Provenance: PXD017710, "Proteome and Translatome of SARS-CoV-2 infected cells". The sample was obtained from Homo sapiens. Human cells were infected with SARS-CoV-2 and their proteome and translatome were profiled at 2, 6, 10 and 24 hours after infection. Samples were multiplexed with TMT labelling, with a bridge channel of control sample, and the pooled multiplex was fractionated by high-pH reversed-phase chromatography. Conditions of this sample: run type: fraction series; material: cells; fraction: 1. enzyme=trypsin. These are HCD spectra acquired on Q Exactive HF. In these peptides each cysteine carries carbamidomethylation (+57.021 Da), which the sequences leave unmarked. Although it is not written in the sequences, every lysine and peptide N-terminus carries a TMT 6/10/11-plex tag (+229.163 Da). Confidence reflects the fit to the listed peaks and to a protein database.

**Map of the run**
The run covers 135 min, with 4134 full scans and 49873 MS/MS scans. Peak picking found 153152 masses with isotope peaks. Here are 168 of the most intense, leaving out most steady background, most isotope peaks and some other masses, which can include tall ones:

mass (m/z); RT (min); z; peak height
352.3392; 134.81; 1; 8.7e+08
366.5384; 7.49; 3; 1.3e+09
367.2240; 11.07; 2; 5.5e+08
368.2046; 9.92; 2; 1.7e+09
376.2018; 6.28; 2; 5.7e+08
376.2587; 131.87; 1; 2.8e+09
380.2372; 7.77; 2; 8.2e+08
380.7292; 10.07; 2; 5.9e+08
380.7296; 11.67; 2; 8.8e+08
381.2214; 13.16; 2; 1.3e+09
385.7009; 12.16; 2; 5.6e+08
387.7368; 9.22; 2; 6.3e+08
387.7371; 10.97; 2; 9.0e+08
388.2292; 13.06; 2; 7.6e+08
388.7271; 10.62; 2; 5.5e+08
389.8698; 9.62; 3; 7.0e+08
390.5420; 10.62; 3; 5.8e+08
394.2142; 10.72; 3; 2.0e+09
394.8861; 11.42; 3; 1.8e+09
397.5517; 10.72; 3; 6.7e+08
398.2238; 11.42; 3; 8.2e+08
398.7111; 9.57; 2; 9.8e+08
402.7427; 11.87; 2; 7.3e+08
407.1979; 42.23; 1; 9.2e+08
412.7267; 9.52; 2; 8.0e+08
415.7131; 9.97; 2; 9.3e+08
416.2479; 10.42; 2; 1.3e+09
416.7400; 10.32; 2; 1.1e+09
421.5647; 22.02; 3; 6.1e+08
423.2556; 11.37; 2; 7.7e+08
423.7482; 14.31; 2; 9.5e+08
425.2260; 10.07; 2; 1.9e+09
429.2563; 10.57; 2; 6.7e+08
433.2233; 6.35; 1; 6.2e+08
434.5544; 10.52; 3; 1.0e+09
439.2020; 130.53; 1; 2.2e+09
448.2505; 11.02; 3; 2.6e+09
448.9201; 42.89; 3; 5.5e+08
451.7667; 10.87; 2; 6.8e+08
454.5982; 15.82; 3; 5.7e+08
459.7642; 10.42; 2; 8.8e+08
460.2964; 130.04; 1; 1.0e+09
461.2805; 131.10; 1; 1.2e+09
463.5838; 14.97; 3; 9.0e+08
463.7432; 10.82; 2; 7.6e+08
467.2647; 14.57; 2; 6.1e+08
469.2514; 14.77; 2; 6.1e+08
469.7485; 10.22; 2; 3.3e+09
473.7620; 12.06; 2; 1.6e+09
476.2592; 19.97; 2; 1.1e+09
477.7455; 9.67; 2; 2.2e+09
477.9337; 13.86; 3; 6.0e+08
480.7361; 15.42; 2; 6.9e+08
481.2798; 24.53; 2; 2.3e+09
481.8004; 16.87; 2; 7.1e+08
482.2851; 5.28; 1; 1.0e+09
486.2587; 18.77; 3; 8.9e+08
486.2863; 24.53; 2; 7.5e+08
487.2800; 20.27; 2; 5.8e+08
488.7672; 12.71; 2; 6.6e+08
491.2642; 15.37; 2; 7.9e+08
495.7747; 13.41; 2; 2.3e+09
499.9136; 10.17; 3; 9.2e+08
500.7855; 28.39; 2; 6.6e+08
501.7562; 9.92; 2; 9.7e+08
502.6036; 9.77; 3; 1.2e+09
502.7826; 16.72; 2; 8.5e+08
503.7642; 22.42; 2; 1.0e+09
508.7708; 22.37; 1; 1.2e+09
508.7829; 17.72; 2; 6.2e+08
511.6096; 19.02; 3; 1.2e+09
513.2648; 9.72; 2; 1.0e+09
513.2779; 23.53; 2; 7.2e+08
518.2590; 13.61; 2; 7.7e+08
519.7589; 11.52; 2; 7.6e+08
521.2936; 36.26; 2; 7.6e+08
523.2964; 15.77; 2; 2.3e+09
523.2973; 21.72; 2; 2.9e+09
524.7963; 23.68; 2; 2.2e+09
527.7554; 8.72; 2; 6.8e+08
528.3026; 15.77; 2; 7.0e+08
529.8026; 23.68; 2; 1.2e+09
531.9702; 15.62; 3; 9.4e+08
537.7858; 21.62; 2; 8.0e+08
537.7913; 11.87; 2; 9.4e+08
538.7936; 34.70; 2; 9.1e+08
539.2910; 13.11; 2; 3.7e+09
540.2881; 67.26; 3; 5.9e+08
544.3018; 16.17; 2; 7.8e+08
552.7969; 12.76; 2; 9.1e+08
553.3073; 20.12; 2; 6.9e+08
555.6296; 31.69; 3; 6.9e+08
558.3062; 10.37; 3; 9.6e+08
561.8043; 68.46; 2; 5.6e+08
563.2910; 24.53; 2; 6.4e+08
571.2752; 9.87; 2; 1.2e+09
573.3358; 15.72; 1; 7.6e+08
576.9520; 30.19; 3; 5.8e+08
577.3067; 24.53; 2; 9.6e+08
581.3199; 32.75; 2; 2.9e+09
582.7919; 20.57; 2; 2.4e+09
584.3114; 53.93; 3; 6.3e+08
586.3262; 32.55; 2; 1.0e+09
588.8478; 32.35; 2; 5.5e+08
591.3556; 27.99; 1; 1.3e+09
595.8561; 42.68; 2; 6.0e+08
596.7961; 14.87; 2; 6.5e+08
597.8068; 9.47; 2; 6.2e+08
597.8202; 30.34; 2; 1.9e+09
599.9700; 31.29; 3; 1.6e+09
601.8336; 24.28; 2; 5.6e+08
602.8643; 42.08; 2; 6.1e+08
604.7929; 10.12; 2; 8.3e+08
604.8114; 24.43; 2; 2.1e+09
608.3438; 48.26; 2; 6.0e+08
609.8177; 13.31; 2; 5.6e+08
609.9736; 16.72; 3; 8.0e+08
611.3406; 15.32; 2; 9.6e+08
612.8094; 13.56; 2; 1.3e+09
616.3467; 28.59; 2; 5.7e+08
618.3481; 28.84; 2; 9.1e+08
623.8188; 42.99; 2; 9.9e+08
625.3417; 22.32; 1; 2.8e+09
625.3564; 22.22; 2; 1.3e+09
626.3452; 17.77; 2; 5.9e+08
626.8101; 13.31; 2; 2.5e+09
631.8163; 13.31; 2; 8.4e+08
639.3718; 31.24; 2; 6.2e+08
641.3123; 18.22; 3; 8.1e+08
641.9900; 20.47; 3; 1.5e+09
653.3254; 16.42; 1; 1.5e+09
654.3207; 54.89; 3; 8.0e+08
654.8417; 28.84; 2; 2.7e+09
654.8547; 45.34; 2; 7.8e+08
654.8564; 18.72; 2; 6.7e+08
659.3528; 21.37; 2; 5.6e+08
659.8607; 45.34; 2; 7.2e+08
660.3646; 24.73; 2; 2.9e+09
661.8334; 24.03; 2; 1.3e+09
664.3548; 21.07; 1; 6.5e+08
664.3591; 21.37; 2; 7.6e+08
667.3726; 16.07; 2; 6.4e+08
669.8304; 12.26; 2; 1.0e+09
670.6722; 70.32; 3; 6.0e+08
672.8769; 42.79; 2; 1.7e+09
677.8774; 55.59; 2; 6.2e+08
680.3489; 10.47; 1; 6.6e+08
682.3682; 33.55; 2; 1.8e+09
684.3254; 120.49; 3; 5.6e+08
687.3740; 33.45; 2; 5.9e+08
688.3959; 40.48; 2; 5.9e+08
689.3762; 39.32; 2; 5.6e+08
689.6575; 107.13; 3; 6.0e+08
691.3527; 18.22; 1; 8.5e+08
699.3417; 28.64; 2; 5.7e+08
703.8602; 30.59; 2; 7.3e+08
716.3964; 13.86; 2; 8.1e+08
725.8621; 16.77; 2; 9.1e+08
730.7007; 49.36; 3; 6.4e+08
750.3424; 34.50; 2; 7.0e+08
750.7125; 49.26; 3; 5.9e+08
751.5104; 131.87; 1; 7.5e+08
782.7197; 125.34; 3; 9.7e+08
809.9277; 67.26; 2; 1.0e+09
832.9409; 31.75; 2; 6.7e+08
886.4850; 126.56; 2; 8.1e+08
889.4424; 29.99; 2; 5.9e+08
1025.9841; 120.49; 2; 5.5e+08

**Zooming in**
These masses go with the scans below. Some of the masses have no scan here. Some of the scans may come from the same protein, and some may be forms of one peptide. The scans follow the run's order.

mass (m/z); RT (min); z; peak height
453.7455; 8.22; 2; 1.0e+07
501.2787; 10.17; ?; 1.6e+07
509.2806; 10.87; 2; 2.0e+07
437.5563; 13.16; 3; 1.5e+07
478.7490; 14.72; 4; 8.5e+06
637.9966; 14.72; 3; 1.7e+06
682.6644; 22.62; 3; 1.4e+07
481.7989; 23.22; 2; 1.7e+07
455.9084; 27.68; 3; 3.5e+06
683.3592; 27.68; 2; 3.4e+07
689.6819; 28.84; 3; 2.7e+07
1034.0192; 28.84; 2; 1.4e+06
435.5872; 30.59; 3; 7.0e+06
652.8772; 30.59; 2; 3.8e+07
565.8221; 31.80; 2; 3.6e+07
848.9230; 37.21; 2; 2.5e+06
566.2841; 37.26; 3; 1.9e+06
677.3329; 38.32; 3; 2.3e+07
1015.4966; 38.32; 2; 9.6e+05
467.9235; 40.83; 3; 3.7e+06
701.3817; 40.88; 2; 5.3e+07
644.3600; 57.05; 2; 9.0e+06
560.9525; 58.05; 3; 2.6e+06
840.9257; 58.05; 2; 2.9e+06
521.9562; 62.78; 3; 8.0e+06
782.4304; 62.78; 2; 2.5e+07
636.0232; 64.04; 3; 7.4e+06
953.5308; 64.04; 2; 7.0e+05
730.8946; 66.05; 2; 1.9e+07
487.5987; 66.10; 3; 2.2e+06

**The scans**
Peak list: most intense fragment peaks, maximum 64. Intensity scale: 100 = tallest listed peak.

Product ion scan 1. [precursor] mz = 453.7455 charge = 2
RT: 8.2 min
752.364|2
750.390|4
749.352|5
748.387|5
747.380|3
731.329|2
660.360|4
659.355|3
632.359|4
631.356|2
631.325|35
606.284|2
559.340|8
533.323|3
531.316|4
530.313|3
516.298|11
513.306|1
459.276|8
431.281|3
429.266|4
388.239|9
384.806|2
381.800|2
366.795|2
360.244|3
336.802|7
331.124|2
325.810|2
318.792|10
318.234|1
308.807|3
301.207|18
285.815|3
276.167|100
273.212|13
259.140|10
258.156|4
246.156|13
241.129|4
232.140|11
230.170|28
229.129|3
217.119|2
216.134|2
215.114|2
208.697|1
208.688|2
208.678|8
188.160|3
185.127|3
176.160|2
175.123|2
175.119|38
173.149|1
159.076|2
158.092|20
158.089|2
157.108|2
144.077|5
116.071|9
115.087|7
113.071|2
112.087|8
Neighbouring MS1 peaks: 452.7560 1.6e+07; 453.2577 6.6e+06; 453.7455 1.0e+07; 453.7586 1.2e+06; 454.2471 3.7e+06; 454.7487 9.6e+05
Assignments: 175.12 y1 | 276.17 y2 | 606.28 y6 | 301.21 b1 | 388.24 b2 | 459.28 b3 | 516.30 b4 | 631.33 b5 | 157.11 y1-H2O | 158.09 y1-NH3 | 258.16 y2-H2O | 259.14 y2-NH3 | 273.21 a1 | 360.24 a2 | 431.28 a3 | 159.08 int SA | 331.12 int SAGD | 112.09 R-NH3 immonium | 230.17 whole tag
Top hit: ASAGDTR (prob. 0.85)

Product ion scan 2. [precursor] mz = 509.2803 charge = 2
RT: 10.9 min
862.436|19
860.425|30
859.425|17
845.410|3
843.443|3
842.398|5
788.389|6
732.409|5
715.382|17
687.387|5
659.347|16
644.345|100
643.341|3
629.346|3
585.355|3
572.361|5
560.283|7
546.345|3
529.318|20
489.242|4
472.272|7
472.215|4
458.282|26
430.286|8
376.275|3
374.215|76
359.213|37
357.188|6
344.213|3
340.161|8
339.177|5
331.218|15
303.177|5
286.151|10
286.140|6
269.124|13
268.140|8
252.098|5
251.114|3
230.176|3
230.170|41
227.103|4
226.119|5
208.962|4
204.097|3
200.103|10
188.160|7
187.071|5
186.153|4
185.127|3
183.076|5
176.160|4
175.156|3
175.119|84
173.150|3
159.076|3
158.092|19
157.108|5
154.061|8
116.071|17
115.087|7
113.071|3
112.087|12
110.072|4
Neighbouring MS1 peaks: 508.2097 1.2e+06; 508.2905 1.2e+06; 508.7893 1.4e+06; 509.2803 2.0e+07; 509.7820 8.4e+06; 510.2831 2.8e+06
Assignments: 175.12 y1 | 303.18 y2 | 374.22 y3 | 489.24 y4 | 560.28 y5 | 659.35 y6 | 359.21 b1 | 458.28 b2 | 529.32 b3 | 644.35 b4 | 715.38 b5 | 843.44 b6 | 157.11 y1-H2O | 158.09 y1-NH3 | 286.15 y2-NH3 | 357.19 y3-NH3 | 472.22 y4-NH3 | 331.22 a1 | 430.29 a2 | 687.39 a5 | 159.08 int AD-CO | 187.07 int AD | 200.10 int AQ | 286.14 int VAD | 112.09 R-NH3 immonium | 230.17 whole tag
Top hit: EVADAQR (prob. 0.99)

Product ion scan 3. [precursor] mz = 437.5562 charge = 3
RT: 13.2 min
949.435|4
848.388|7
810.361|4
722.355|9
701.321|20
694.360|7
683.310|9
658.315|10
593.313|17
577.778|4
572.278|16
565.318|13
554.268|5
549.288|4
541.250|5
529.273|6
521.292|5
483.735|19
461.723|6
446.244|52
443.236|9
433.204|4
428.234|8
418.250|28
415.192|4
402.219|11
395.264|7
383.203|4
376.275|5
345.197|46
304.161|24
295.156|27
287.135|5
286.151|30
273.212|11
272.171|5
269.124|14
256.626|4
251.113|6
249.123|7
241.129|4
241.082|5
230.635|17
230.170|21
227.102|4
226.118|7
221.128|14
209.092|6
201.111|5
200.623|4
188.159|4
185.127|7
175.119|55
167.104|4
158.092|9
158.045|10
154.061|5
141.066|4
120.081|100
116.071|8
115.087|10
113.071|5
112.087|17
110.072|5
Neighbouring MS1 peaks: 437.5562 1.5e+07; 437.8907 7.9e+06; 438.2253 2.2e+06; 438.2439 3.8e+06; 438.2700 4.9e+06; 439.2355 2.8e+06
Assignments: 175.12 y1 | 304.16 y2 | 230.64 y3++ | 295.16 y4++ | 483.74 y7++ | 345.20 b1 | 446.24 b2 | 593.31 b3 | 722.36 b4 | 158.09 y1-NH3 | 286.15 y2-H2O | 287.14 y2-NH3 | 443.24 y3-NH3 | 572.28 y4-NH3 | 701.32 y5-NH3 | 848.39 y6-NH3 | 949.44 y7-NH3 | 428.23 b2-H2O | 418.25 a2 | 565.32 a3 | 694.36 a4 | 221.13 int TF-CO | 249.12 int TF | 415.19 int EER | 112.09 R-NH3 immonium | 120.08 F immonium | 230.17 whole tag
Top hit: DTFEERER (prob. 0.99)

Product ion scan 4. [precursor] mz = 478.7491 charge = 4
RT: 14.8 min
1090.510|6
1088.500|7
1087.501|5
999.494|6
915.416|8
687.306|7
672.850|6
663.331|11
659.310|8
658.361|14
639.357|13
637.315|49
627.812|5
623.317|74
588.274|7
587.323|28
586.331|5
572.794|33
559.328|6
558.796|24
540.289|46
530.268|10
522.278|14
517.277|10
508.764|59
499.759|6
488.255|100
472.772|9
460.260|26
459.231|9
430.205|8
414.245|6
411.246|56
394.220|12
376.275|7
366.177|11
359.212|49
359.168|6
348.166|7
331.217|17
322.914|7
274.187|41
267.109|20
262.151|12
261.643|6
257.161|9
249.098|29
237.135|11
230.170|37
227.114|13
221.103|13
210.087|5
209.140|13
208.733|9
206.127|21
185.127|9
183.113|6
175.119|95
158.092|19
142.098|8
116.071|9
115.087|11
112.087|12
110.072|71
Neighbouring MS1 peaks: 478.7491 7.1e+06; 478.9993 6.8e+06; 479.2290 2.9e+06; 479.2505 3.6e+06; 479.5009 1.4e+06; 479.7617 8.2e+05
Assignments: 175.12 y1 | 274.19 y2 | 411.25 y3 | 206.13 y3++ | 540.29 y4 | 639.36 y5 | 627.81 y10++ | 663.33 y11++ | 359.21 b1 | 488.26 b2 | 587.32 b3 | 658.36 b4 | 508.76 b7++ | 572.79 b8++ | 637.32 b9++ | 158.09 y1-NH3 | 257.16 y2-NH3 | 394.22 y3-NH3 | 522.28 y4-H2O | 261.64 y4-H2O++ | 999.49 b7-NH3 | 499.76 b7-H2O++ | 331.22 a1 | 460.26 a2 | 559.33 a3 | 209.14 int HV-CO | 237.14 int HV | 249.10 int EH-H2O | 267.11 int EH | 348.17 int VEH-H2O | 359.17 int SRD | 366.18 int VEH | 414.25 int VASR | 430.21 int ASRD | 110.07 H immonium | 112.09 R-NH3 immonium | 230.17 whole tag
Top hit: EEVASRDQEVEHVR (prob. 0.99)

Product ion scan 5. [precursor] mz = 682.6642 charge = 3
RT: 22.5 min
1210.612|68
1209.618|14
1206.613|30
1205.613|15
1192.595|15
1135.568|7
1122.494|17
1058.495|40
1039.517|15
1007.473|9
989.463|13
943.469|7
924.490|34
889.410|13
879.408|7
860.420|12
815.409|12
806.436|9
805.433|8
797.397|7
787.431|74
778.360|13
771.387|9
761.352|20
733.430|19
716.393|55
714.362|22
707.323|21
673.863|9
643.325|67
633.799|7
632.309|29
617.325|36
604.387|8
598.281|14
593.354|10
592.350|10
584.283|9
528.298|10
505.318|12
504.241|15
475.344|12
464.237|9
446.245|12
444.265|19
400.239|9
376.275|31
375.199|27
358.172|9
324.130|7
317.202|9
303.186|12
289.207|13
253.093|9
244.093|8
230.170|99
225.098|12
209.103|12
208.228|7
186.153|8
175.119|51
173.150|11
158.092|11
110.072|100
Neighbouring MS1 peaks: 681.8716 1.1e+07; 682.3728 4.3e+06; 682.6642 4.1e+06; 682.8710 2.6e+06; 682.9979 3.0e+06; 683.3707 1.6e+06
Assignments: 175.12 y1 | 375.20 y3 | 504.24 y4 | 617.33 y5 | 716.39 y6 | 787.43 y7 | 924.49 y8 | 1039.52 y9 | 317.20 b1 | 464.24 b2 | 707.32 b4 | 778.36 b5 | 879.41 b6 | 1007.47 b7 | 1122.49 b8 | 158.09 y1-NH3 | 358.17 y3-NH3 | 400.24 b2-CH4SO | 528.30 b3-CH4SO | 643.33 b4-CH4SO | 714.36 b5-CH4SO | 815.41 b6-CH4SO | 943.47 b7-CH4SO | 989.46 b7-H2O | 1058.50 b8-CH4SO | 289.21 a1 | 209.10 int HA | 225.10 int DH-CO | 244.09 int QD | 253.09 int DH | 324.13 int DHA | 110.07 H immonium | 230.17 whole tag
Top hit: SM[Oxidation]QDATQDHAVLEAER (prob. 0.99)

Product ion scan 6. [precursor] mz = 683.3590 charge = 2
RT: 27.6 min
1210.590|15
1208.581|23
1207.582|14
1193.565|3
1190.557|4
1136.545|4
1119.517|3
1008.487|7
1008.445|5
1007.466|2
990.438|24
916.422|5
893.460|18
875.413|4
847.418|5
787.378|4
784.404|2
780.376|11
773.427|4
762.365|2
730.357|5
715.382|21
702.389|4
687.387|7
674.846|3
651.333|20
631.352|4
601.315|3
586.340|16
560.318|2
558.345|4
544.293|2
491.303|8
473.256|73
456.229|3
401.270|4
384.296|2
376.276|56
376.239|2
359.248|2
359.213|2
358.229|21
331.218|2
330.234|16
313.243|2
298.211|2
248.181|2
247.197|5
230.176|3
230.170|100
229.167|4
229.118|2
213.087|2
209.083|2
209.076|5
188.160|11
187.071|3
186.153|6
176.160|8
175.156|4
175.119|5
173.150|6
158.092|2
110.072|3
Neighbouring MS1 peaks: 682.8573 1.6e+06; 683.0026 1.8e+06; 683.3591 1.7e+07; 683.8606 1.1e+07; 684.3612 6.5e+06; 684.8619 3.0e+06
Assignments: 376.28 y1 | 491.30 y2 | 651.33 y3 | 780.38 y4 | 893.46 y5 | 1008.49 y6 | 358.23 b1 | 473.26 b2 | 586.34 b3 | 715.38 b4 | 875.41 b5 | 990.44 b6 | 359.25 y1-NH3 | 762.37 y4-H2O | 456.23 b2-NH3 | 330.23 a1 | 558.35 a3 | 687.39 a4 | 847.42 a5 | 674.85 parent-NH3++ | 229.12 int DL | 230.17 whole tag
Top hit: QDLECDK (prob. 0.99)
Probable co-eluting peptide: EGQGEGETQEAAAATAAAR, charge 3, m/z 683.00; its peaks: 175.12 y1 | 544.29 b3 | 560.32 y6 | 601.32 b4 | 631.35 y7 | 702.39 y8 | 730.36 b5 | 773.43 y9 | 787.38 b6 | 916.42 b7

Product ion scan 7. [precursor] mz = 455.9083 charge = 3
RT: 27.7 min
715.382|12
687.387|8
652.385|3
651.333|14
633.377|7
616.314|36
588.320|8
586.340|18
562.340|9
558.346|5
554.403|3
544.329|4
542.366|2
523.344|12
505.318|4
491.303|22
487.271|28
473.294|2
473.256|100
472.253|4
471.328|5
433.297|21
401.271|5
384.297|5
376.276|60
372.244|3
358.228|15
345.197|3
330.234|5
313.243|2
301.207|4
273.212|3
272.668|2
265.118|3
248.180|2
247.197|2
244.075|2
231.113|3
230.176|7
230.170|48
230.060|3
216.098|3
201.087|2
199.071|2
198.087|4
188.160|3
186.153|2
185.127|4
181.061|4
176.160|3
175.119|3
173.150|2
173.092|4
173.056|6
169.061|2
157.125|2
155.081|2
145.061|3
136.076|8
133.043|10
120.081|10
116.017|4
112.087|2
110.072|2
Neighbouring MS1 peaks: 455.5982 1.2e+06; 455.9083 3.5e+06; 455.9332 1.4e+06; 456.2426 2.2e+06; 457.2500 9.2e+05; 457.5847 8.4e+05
Same neutral mass as scan 6, at another charge and at about the same time. Recurring here: scan 6's b1, b2, b3, b4, y1, y2 and y3.
Assignments: 376.28 y1 | 491.30 y2 | 651.33 y3 | 358.23 b1 | 473.26 b2 | 586.34 b3 | 715.38 b4 | 473.29 y2-H2O | 330.23 a1 | 558.35 a3 | 687.39 a4 | 133.04 C(cam) immonium | 230.17 whole tag
Top hit: QDLECDK (prob. 0.99)

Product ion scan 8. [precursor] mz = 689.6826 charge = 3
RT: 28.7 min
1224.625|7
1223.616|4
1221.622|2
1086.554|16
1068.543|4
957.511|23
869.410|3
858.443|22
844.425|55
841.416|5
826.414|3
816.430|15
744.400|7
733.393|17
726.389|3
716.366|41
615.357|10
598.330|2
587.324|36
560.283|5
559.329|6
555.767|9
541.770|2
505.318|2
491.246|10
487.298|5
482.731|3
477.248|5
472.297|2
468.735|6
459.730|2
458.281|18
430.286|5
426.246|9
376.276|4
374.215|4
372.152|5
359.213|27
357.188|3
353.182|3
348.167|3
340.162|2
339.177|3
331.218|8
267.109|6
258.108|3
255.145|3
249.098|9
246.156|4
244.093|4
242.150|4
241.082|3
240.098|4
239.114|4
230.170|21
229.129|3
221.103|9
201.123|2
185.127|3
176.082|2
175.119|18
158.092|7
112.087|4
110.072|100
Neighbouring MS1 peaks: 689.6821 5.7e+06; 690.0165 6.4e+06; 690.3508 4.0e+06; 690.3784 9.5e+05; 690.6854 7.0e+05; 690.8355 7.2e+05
Assignments: 175.12 y1 | 246.16 y2 | 374.22 y3 | 487.30 y4 | 615.36 y5 | 744.40 y6 | 858.44 y7 | 957.51 y8 | 1086.55 y9 | 1223.62 y10 | 359.21 b1 | 458.28 b2 | 587.32 b3 | 716.37 b4 | 844.43 b5 | 491.25 b6++ | 555.77 b7++ | 158.09 y1-NH3 | 229.13 y2-NH3 | 357.19 y3-NH3 | 598.33 y5-NH3 | 726.39 y6-H2O | 841.42 y7-NH3 | 1068.54 y9-H2O | 826.41 b5-H2O | 482.73 b6-NH3++ | 331.22 a1 | 430.29 a2 | 559.33 a3 | 816.43 a5 | 239.11 int HE-CO | 240.10 int EQ-H2O | 242.15 int QL | 244.09 int NE | 249.10 int HE-H2O | 258.11 int EQ | 267.11 int HE | 372.15 int NEQ | 110.07 H immonium | 112.09 R-NH3 immonium | 230.17 whole tag
Top hit: EVEEQHEVNEQLQAR (prob. 0.99)

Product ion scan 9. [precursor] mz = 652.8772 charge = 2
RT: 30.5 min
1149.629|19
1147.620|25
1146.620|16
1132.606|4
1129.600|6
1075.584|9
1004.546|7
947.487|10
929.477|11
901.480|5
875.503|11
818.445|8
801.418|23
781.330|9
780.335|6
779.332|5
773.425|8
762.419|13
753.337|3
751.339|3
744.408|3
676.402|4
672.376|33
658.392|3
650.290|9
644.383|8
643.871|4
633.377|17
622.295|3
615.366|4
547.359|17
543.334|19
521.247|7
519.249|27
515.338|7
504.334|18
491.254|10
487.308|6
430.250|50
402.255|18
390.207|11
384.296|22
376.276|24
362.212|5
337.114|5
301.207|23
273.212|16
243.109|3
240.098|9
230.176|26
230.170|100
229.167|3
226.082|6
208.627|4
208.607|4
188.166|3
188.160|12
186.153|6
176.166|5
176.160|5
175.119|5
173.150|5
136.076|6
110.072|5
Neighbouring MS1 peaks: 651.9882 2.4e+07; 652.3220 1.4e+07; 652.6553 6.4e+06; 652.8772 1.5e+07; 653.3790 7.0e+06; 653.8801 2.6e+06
Assignments: 376.28 y1 | 504.33 y2 | 633.38 y3 | 762.42 y4 | 875.50 y5 | 1004.55 y6 | 301.21 b1 | 430.25 b2 | 543.33 b3 | 672.38 b4 | 801.42 b5 | 929.48 b6 | 487.31 y2-NH3 | 615.37 y3-H2O | 744.41 y4-H2O | 273.21 a1 | 402.26 a2 | 515.34 a3 | 644.38 a4 | 773.43 a5 | 901.48 a6 | 643.87 parent-H2O++ | 230.17 whole tag
Top hit: AELEEQK (prob. 0.99)

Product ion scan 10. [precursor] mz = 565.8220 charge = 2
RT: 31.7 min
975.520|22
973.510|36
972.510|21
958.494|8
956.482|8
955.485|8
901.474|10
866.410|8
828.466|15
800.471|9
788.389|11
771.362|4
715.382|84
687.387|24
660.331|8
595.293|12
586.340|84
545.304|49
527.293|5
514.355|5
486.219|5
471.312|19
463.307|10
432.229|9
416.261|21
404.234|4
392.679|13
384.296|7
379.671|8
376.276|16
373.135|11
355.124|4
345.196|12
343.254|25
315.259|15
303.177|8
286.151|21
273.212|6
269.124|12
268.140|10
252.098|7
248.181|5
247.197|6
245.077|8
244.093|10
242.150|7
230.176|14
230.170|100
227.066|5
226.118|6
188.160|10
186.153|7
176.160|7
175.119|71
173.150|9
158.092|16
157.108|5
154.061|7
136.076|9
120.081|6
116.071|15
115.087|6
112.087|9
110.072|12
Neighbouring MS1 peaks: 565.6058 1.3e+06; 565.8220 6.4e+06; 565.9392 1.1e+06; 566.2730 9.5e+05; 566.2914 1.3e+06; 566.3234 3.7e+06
Assignments: 175.12 y1 | 303.18 y2 | 416.26 y3 | 545.30 y4 | 660.33 y5 | 788.39 y6 | 343.25 b1 | 471.31 b2 | 586.34 b3 | 715.38 b4 | 828.47 b5 | 157.11 y1-H2O | 158.09 y1-NH3 | 286.15 y2-NH3 | 527.29 y4-H2O | 771.36 y6-NH3 | 315.26 a1 | 687.39 a4 | 800.47 a5 | 227.07 int DE-H2O | 242.15 int IQ | 244.09 int QD | 245.08 int DE | 355.12 int QDE-H2O | 373.14 int QDE | 486.22 int QDEI | 112.09 R-NH3 immonium | 230.17 whole tag
Top hit: LQDEIQR (prob. 0.99)

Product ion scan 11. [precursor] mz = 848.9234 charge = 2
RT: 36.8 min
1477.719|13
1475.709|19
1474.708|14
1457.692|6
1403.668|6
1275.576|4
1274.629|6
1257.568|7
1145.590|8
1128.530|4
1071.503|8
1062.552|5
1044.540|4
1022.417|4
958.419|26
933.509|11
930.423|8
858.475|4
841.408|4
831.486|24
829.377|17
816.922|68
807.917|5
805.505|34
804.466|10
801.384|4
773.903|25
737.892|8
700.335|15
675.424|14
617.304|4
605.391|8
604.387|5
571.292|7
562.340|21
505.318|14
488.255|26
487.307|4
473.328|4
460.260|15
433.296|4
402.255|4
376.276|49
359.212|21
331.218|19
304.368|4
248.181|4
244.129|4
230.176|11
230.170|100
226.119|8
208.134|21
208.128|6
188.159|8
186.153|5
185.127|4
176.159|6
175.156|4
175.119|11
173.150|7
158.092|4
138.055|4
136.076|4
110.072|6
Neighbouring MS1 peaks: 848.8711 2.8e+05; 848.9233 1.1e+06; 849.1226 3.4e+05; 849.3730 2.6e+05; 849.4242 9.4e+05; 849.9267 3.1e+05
Assignments: 376.28 y1 | 505.32 y2 | 562.34 y3 | 675.42 y4 | 804.47 y5 | 933.51 y6 | 1062.55 y7 | 359.21 b1 | 488.26 b2 | 1022.42 b6 | 487.31 y2-H2O | 1044.54 y7-H2O | 1145.59 y8-CH4SO | 1274.63 y9-CH4SO | 571.29 b3-CH4SO | 700.34 b4-CH4SO | 829.38 b5-CH4SO | 958.42 b6-CH4SO | 1071.50 b7-CH4SO | 1128.53 b8-CH4SO | 1257.57 b9-CH4SO | 331.22 a1 | 460.26 a2 | 816.92 parent-CH4SO++ | 230.17 whole tag
Top hit: EEM[Oxidation]EEELGEK (prob. 0.99)

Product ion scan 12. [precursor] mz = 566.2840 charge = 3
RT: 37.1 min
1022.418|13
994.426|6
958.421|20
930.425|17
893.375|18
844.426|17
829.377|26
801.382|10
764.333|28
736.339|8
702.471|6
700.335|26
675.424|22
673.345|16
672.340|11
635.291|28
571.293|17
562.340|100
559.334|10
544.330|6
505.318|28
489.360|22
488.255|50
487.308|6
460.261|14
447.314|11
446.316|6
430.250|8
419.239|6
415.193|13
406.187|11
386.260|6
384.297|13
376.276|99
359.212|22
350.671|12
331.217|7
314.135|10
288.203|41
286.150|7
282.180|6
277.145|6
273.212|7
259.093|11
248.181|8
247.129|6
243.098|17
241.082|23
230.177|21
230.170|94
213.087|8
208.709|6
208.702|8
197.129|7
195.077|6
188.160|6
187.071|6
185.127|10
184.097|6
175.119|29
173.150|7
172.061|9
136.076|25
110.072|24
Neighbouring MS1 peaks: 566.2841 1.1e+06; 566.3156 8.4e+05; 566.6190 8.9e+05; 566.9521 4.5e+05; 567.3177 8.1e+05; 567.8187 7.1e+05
The same neutral mass as scan 11, in a different charge state and at about the same time. Shared peaks include that scan's b1, b2, b6, y1, y2, y3 and y4.
Assignments: 376.28 y1 | 505.32 y2 | 562.34 y3 | 675.42 y4 | 359.21 b1 | 488.26 b2 | 635.29 b3 | 764.33 b4 | 893.38 b5 | 1022.42 b6 | 487.31 y2-H2O | 544.33 y3-H2O | 571.29 b3-CH4SO | 700.34 b4-CH4SO | 829.38 b5-CH4SO | 958.42 b6-CH4SO | 331.22 a1 | 460.26 a2 | 736.34 a4 | 994.43 a6 | 230.17 whole tag
Top hit: EEM[Oxidation]EEELGEK (prob. 0.99)

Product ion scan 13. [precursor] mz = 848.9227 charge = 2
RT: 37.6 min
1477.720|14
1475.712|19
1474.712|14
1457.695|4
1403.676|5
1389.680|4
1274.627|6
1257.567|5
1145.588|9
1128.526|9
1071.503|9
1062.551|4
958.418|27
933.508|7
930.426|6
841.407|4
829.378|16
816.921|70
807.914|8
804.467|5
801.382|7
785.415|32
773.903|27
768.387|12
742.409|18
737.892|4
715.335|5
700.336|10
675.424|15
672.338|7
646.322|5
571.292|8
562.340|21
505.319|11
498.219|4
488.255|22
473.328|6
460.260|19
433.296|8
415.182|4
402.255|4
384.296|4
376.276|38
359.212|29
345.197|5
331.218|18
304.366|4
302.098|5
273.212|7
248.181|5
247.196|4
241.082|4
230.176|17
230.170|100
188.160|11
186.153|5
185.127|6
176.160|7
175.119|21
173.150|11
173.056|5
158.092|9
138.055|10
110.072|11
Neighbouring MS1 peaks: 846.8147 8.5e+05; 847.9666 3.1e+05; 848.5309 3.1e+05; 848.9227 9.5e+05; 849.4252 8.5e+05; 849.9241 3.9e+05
The same neutral mass as scan 12, at another charge. The peaks in common include that scan's b1, b2, y1, y2, y3 and y4.
Assignments: 376.28 y1 | 505.32 y2 | 562.34 y3 | 675.42 y4 | 804.47 y5 | 933.51 y6 | 1062.55 y7 | 359.21 b1 | 488.26 b2 | 1145.59 y8-CH4SO | 1274.63 y9-CH4SO | 571.29 b3-CH4SO | 700.34 b4-CH4SO | 829.38 b5-CH4SO | 958.42 b6-CH4SO | 1071.50 b7-CH4SO | 1128.53 b8-CH4SO | 1257.57 b9-CH4SO | 331.22 a1 | 460.26 a2 | 816.92 parent-CH4SO++ | 230.17 whole tag
Top hit: EEM[Oxidation]EEELGEK (prob. 0.99)

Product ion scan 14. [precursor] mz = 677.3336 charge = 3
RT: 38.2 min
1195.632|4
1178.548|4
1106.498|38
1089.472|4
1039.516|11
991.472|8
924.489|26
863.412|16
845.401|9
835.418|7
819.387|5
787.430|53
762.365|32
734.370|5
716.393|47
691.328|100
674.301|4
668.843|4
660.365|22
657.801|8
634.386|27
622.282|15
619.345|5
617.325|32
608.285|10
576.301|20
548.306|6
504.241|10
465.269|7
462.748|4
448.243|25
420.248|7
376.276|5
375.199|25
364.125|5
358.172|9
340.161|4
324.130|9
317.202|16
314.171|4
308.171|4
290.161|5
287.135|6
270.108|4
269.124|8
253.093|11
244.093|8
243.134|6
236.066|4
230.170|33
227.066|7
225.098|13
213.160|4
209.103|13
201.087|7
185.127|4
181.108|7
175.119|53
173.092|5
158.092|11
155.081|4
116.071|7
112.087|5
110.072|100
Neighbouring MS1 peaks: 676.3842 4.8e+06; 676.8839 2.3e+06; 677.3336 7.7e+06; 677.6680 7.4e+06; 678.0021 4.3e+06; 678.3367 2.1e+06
Relative to scan 5, the neutral mass is about 15.99 Da lighter. Shared peaks include that scan's y1, y3, y4, y5, y6, y7, y8 and y9. Moved by the same mass: scan 5's b2 to 448.24, b4 to 691.33, b5 to 762.37, b6 to 863.41, b7 to 991.47.
Assignments: 175.12 y1 | 375.20 y3 | 504.24 y4 | 617.33 y5 | 716.39 y6 | 787.43 y7 | 924.49 y8 | 462.75 y8++ | 1039.52 y9 | 317.20 b1 | 448.24 b2 | 576.30 b3 | 691.33 b4 | 762.37 b5 | 863.41 b6 | 991.47 b7 | 1106.50 b8 | 622.28 b9++ | 657.80 b10++ | 158.09 y1-NH3 | 287.14 y2-NH3 | 358.17 y3-NH3 | 674.30 b4-NH3 | 845.40 b6-H2O | 1089.47 b8-NH3 | 819.39 b13-H2O++ | 420.25 a2 | 548.31 a3 | 734.37 a5 | 835.42 a6 | 155.08 int AT-H2O | 173.09 int AT | 181.11 int HA-CO | 201.09 int EA | 209.10 int HA | 213.16 int VL | 225.10 int DH-CO | 243.13 int LE | 244.09 int QD | 253.09 int DH | 308.17 int HAV | 314.17 int LEA | 324.13 int DHA | 110.07 H immonium | 112.09 R-NH3 immonium | 230.17 whole tag
Top hit: SMQDATQDHAVLEAER (prob. 0.99)

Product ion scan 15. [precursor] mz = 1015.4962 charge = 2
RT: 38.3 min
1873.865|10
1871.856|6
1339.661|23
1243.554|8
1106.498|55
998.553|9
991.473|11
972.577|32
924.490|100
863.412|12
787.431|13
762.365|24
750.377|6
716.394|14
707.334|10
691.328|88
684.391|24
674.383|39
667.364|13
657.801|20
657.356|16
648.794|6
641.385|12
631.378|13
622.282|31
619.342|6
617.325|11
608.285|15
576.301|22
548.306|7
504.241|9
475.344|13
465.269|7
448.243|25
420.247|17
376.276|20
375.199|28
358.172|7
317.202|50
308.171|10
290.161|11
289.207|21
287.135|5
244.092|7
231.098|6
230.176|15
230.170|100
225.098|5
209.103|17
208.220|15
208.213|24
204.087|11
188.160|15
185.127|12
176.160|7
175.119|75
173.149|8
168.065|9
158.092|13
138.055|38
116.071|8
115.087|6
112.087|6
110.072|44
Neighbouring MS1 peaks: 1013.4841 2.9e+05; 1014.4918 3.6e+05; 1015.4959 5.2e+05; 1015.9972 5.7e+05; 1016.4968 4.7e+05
The same neutral mass as scan 14, in a different charge state and at about the same time. Shared peaks include scan 14's b10++, y1, y3, y4, y5, y6, y7 and y8.
Assignments: 175.12 y1 | 375.20 y3 | 504.24 y4 | 617.33 y5 | 716.39 y6 | 787.43 y7 | 924.49 y8 | 1339.66 y12 | 317.20 b1 | 448.24 b2 | 576.30 b3 | 691.33 b4 | 762.37 b5 | 863.41 b6 | 991.47 b7 | 1106.50 b8 | 1243.55 b9 | 622.28 b9++ | 657.80 b10++ | 707.33 b11++ | 158.09 y1-NH3 | 287.14 y2-NH3 | 358.17 y3-NH3 | 648.79 b10-H2O++ | 289.21 a1 | 420.25 a2 | 548.31 a3 | 209.10 int HA | 244.09 int QD | 308.17 int HAV | 110.07 H immonium | 112.09 R-NH3 immonium | 230.17 whole tag
Top hit: SMQDATQDHAVLEAER (prob. 0.99)

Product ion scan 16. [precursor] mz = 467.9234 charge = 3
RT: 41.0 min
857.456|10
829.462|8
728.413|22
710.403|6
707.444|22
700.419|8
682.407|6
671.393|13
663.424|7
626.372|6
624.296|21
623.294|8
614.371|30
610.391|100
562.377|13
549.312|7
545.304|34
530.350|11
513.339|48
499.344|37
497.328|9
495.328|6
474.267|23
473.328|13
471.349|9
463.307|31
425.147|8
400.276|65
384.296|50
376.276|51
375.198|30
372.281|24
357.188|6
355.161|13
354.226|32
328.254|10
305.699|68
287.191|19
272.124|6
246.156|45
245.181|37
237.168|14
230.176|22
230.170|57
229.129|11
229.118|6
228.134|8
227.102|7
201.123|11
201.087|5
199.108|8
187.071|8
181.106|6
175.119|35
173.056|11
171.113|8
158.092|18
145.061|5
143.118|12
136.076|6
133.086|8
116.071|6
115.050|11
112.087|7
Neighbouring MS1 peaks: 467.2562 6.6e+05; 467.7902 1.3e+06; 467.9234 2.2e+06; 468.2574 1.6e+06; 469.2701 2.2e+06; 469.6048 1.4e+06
Assignments: 175.12 y1 | 246.16 y2 | 375.20 y3 | 474.27 y4 | 545.30 y5 | 287.19 b1 | 400.28 b2 | 499.34 b3 | 614.37 b4 | 671.39 b5 | 728.41 b6 | 857.46 b7 | 158.09 y1-NH3 | 229.13 y2-NH3 | 357.19 y3-H2O | 710.40 b6-H2O | 372.28 a2 | 471.35 a3 | 700.42 a6 | 829.46 a7 | 272.12 int VDG | 112.09 R-NH3 immonium | 230.17 whole tag
Top hit: GLVDGGEAVEAR (prob. 0.99)

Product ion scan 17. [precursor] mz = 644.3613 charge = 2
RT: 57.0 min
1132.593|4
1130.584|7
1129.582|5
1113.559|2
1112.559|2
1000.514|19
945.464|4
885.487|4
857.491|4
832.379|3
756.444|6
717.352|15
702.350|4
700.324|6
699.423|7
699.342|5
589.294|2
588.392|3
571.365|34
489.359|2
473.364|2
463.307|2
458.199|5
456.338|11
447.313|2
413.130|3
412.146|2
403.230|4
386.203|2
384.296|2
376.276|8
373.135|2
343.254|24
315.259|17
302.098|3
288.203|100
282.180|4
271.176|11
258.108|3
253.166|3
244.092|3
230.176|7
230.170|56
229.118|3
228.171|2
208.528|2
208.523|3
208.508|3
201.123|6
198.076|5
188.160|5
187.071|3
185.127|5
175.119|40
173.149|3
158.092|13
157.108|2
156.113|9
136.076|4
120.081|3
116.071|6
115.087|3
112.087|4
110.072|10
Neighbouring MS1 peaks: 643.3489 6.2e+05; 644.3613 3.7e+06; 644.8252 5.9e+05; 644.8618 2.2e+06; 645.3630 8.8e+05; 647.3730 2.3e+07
Assignments: 175.12 y1 | 288.20 y2 | 403.23 y3 | 589.29 y5 | 717.35 y6 | 832.38 y7 | 945.46 y8 | 343.25 b1 | 456.34 b2 | 571.37 b3 | 699.42 b4 | 756.44 b5 | 885.49 b6 | 1000.51 b7 | 157.11 y1-H2O | 158.09 y1-NH3 | 271.18 y2-NH3 | 386.20 y3-NH3 | 699.34 y6-H2O | 700.32 y6-NH3 | 315.26 a1 | 857.49 a6 | 187.07 int GE | 201.12 int LD-CO | 229.12 int LD | 244.09 int DQ | 302.10 int GED | 112.09 R-NH3 immonium | 230.17 whole tag
Top hit: LLDQGEDLR (prob. 0.99)

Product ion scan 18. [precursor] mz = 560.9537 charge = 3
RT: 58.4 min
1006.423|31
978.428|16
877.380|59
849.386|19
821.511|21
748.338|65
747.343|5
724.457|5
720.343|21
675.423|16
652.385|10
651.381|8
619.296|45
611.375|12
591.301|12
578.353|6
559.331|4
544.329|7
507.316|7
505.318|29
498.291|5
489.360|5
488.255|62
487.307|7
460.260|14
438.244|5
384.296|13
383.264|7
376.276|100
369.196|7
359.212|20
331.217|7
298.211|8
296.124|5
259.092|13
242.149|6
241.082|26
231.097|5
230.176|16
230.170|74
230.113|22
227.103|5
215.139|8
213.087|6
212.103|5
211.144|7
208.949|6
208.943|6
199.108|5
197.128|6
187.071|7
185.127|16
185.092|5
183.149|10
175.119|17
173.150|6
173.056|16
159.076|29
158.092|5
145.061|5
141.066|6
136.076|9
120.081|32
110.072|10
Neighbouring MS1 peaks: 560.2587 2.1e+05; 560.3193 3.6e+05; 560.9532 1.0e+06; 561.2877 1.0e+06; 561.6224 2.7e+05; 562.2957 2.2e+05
Against scan 12, the neutral mass is about 15.99 Da lighter. The peaks in common include that scan's b1, b2, y1, y2 and y4. Shifted by that mass: that scan's b3 to 619.30, b4 to 748.34, b5 to 877.38, b6 to 1006.42.
Assignments: 376.28 y1 | 505.32 y2 | 675.42 y4 | 359.21 b1 | 488.26 b2 | 619.30 b3 | 748.34 b4 | 877.38 b5 | 1006.42 b6 | 487.31 y2-H2O | 544.33 y3-H2O | 331.22 a1 | 460.26 a2 | 591.30 a3 | 720.34 a4 | 849.39 a5 | 978.43 a6 | 159.08 int GE-CO | 187.07 int GE | 231.10 int EE-CO | 241.08 int EE-H2O | 259.09 int EE | 230.17 whole tag
Top hit: EEMEEELGEK (prob. 0.99)

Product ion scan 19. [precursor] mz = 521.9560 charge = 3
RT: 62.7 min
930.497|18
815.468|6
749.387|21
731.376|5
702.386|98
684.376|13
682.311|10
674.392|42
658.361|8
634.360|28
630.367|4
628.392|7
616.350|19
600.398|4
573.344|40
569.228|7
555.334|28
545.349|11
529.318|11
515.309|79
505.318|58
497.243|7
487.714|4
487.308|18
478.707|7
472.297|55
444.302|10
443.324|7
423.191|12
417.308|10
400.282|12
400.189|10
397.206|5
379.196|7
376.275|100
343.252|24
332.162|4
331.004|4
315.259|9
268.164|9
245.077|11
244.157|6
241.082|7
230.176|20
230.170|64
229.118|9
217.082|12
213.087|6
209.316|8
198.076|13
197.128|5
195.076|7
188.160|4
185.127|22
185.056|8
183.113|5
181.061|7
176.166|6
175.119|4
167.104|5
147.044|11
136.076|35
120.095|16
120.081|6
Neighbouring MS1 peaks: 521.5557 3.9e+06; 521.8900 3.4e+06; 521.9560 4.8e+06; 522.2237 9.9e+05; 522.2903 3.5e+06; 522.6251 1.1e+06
Assignments: 376.28 y1 | 505.32 y2 | 634.36 y3 | 749.39 y4 | 343.25 b1 | 472.30 b2 | 573.34 b3 | 702.39 b4 | 815.47 b5 | 930.50 b6 | 487.31 y2-H2O | 244.16 y2-H2O++ | 616.35 y3-H2O | 731.38 y4-H2O | 555.33 b3-H2O | 684.38 b4-H2O | 315.26 a1 | 444.30 a2 | 545.35 a3 | 674.39 a4 | 217.08 int DE-CO | 229.12 int LD | 245.08 int DE | 230.17 whole tag
Top hit: LETELDEEK (prob. 0.99)

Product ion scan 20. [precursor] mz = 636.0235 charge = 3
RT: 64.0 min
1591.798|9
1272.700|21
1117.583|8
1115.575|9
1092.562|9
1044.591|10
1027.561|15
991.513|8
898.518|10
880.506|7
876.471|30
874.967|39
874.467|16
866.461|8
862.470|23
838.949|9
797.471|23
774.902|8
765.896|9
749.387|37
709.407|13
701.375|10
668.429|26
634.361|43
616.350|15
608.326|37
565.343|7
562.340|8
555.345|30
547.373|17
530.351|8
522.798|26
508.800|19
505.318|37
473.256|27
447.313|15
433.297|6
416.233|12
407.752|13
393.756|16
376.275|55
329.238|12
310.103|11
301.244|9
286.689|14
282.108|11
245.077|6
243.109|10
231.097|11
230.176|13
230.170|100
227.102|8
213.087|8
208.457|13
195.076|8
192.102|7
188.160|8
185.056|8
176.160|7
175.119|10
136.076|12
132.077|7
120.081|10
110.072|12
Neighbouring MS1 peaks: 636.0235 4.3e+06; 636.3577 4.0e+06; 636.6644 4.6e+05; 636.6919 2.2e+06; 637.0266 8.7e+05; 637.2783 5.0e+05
Compared with scan 19, the neutral mass is about 342.20 Da heavier. Recurring here: scan 19's y1, y2, y3 and y4. Shifted by that mass: that scan's b4 to 1044.59 (b7 here), b6 to 1272.70 (b9 here).
Assignments: 376.28 y1 | 505.32 y2 | 634.36 y3 | 749.39 y4 | 862.47 y5 | 991.51 y6 | 1092.56 y7 | 329.24 b1 | 286.69 b3++ | 407.75 b5++ | 1044.59 b7 | 522.80 b7++ | 1272.70 b9 | 701.38 b10++ | 765.90 b11++ | 616.35 y3-H2O | 555.35 b3-NH3 | 668.43 b4-NH3 | 797.47 b5-NH3 | 898.52 b6-NH3 | 1027.56 b7-NH3 | 301.24 a1 | 213.09 int ET-H2O | 231.10 int ET | 245.08 int DE | 230.17 whole tag
Top hit: VSRLETELDEEK (prob. 0.99)

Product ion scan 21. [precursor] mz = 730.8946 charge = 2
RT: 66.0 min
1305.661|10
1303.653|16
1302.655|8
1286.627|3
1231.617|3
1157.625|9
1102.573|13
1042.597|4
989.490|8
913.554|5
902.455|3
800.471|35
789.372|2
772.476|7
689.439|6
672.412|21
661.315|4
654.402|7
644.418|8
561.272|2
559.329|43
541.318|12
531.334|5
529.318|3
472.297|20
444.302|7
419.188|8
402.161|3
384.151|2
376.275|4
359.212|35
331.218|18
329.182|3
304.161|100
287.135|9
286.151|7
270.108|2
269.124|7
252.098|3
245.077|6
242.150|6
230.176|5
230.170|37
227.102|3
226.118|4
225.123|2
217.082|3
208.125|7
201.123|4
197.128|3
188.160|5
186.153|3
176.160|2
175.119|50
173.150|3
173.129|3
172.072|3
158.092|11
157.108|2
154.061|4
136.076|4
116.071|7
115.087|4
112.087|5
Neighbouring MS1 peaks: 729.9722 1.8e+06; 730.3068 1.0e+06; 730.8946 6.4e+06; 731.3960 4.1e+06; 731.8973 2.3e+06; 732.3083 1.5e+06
Assignments: 175.12 y1 | 304.16 y2 | 419.19 y3 | 661.32 y5 | 789.37 y6 | 902.46 y7 | 989.49 y8 | 1102.57 y9 | 359.21 b1 | 472.30 b2 | 559.33 b3 | 672.41 b4 | 800.47 b5 | 913.55 b6 | 1042.60 b7 | 1157.63 b8 | 157.11 y1-H2O | 158.09 y1-NH3 | 286.15 y2-H2O | 287.14 y2-NH3 | 402.16 y3-NH3 | 541.32 b3-H2O | 654.40 b4-H2O | 331.22 a1 | 444.30 a2 | 531.33 a3 | 644.42 a4 | 772.48 a5 | 173.13 int LS-CO | 201.12 int LS | 217.08 int ED-CO | 242.15 int IQ | 245.08 int ED | 329.18 int SIQ | 112.09 R-NH3 immonium | 230.17 whole tag
Top hit: ELSIQIEDER (prob. 0.99)

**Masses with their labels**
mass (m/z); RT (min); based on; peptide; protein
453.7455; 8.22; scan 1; ASAGDTR; CGN
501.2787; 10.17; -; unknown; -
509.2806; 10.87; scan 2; EVADAQR; CGN
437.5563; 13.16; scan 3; DTFEERER; CGN
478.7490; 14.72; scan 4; EEVASRDQEVEHVR; CGN
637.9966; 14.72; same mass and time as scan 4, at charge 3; EEVASRDQEVEHVR; CGN
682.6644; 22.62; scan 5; SM[Oxidation]QDATQDHAVLEAER; CGN
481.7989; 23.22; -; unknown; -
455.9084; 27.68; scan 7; QDLECDK; CGN (or a close relative)
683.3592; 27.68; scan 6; QDLECDK; CGN (or a close relative)
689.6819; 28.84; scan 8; EVEEQHEVNEQLQAR; CGN
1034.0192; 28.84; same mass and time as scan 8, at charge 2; EVEEQHEVNEQLQAR; CGN
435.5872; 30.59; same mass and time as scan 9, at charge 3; AELEEQK; CGN (or a close relative)
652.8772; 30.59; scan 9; AELEEQK; CGN (or a close relative)
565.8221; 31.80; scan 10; LQDEIQR; CGN (or a close relative)
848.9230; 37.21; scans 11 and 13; EEM[Oxidation]EEELGEK; CGN
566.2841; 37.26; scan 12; EEM[Oxidation]EEELGEK; CGN
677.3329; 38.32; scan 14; SMQDATQDHAVLEAER; CGN
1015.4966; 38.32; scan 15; SMQDATQDHAVLEAER; CGN
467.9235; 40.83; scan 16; GLVDGGEAVEAR; CGN
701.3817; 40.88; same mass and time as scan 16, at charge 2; GLVDGGEAVEAR; CGN
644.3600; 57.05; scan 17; LLDQGEDLR; CGN
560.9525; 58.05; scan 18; EEMEEELGEK; CGN
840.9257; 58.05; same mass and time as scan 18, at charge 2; EEMEEELGEK; CGN
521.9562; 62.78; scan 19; LETELDEEK; CGN
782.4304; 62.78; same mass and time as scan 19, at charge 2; LETELDEEK; CGN
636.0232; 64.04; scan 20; VSRLETELDEEK; CGN
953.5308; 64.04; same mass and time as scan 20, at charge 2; VSRLETELDEEK; CGN
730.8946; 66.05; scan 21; ELSIQIEDER; CGN
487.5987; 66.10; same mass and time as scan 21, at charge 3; ELSIQIEDER; CGN

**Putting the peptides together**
- Scans 1, 2, 3, 4, 5, 6, 7, 8, 9, 10, 11, 12, 13, 14, 15, 16, 17, 18, 19, 20 and 21: 15 peptides of Cingulin (CGN, Q9P2M7). These scans cover residues 222-229, 430-438, 506-519, 532-547, 597-606, 619-625, 751-762, 838-844, 886-892, 911-917, 971-982, 1014-1020, 1084-1093 and 1134-1148 of its 1203 residues. 3 of the peptides could also come from a close relative.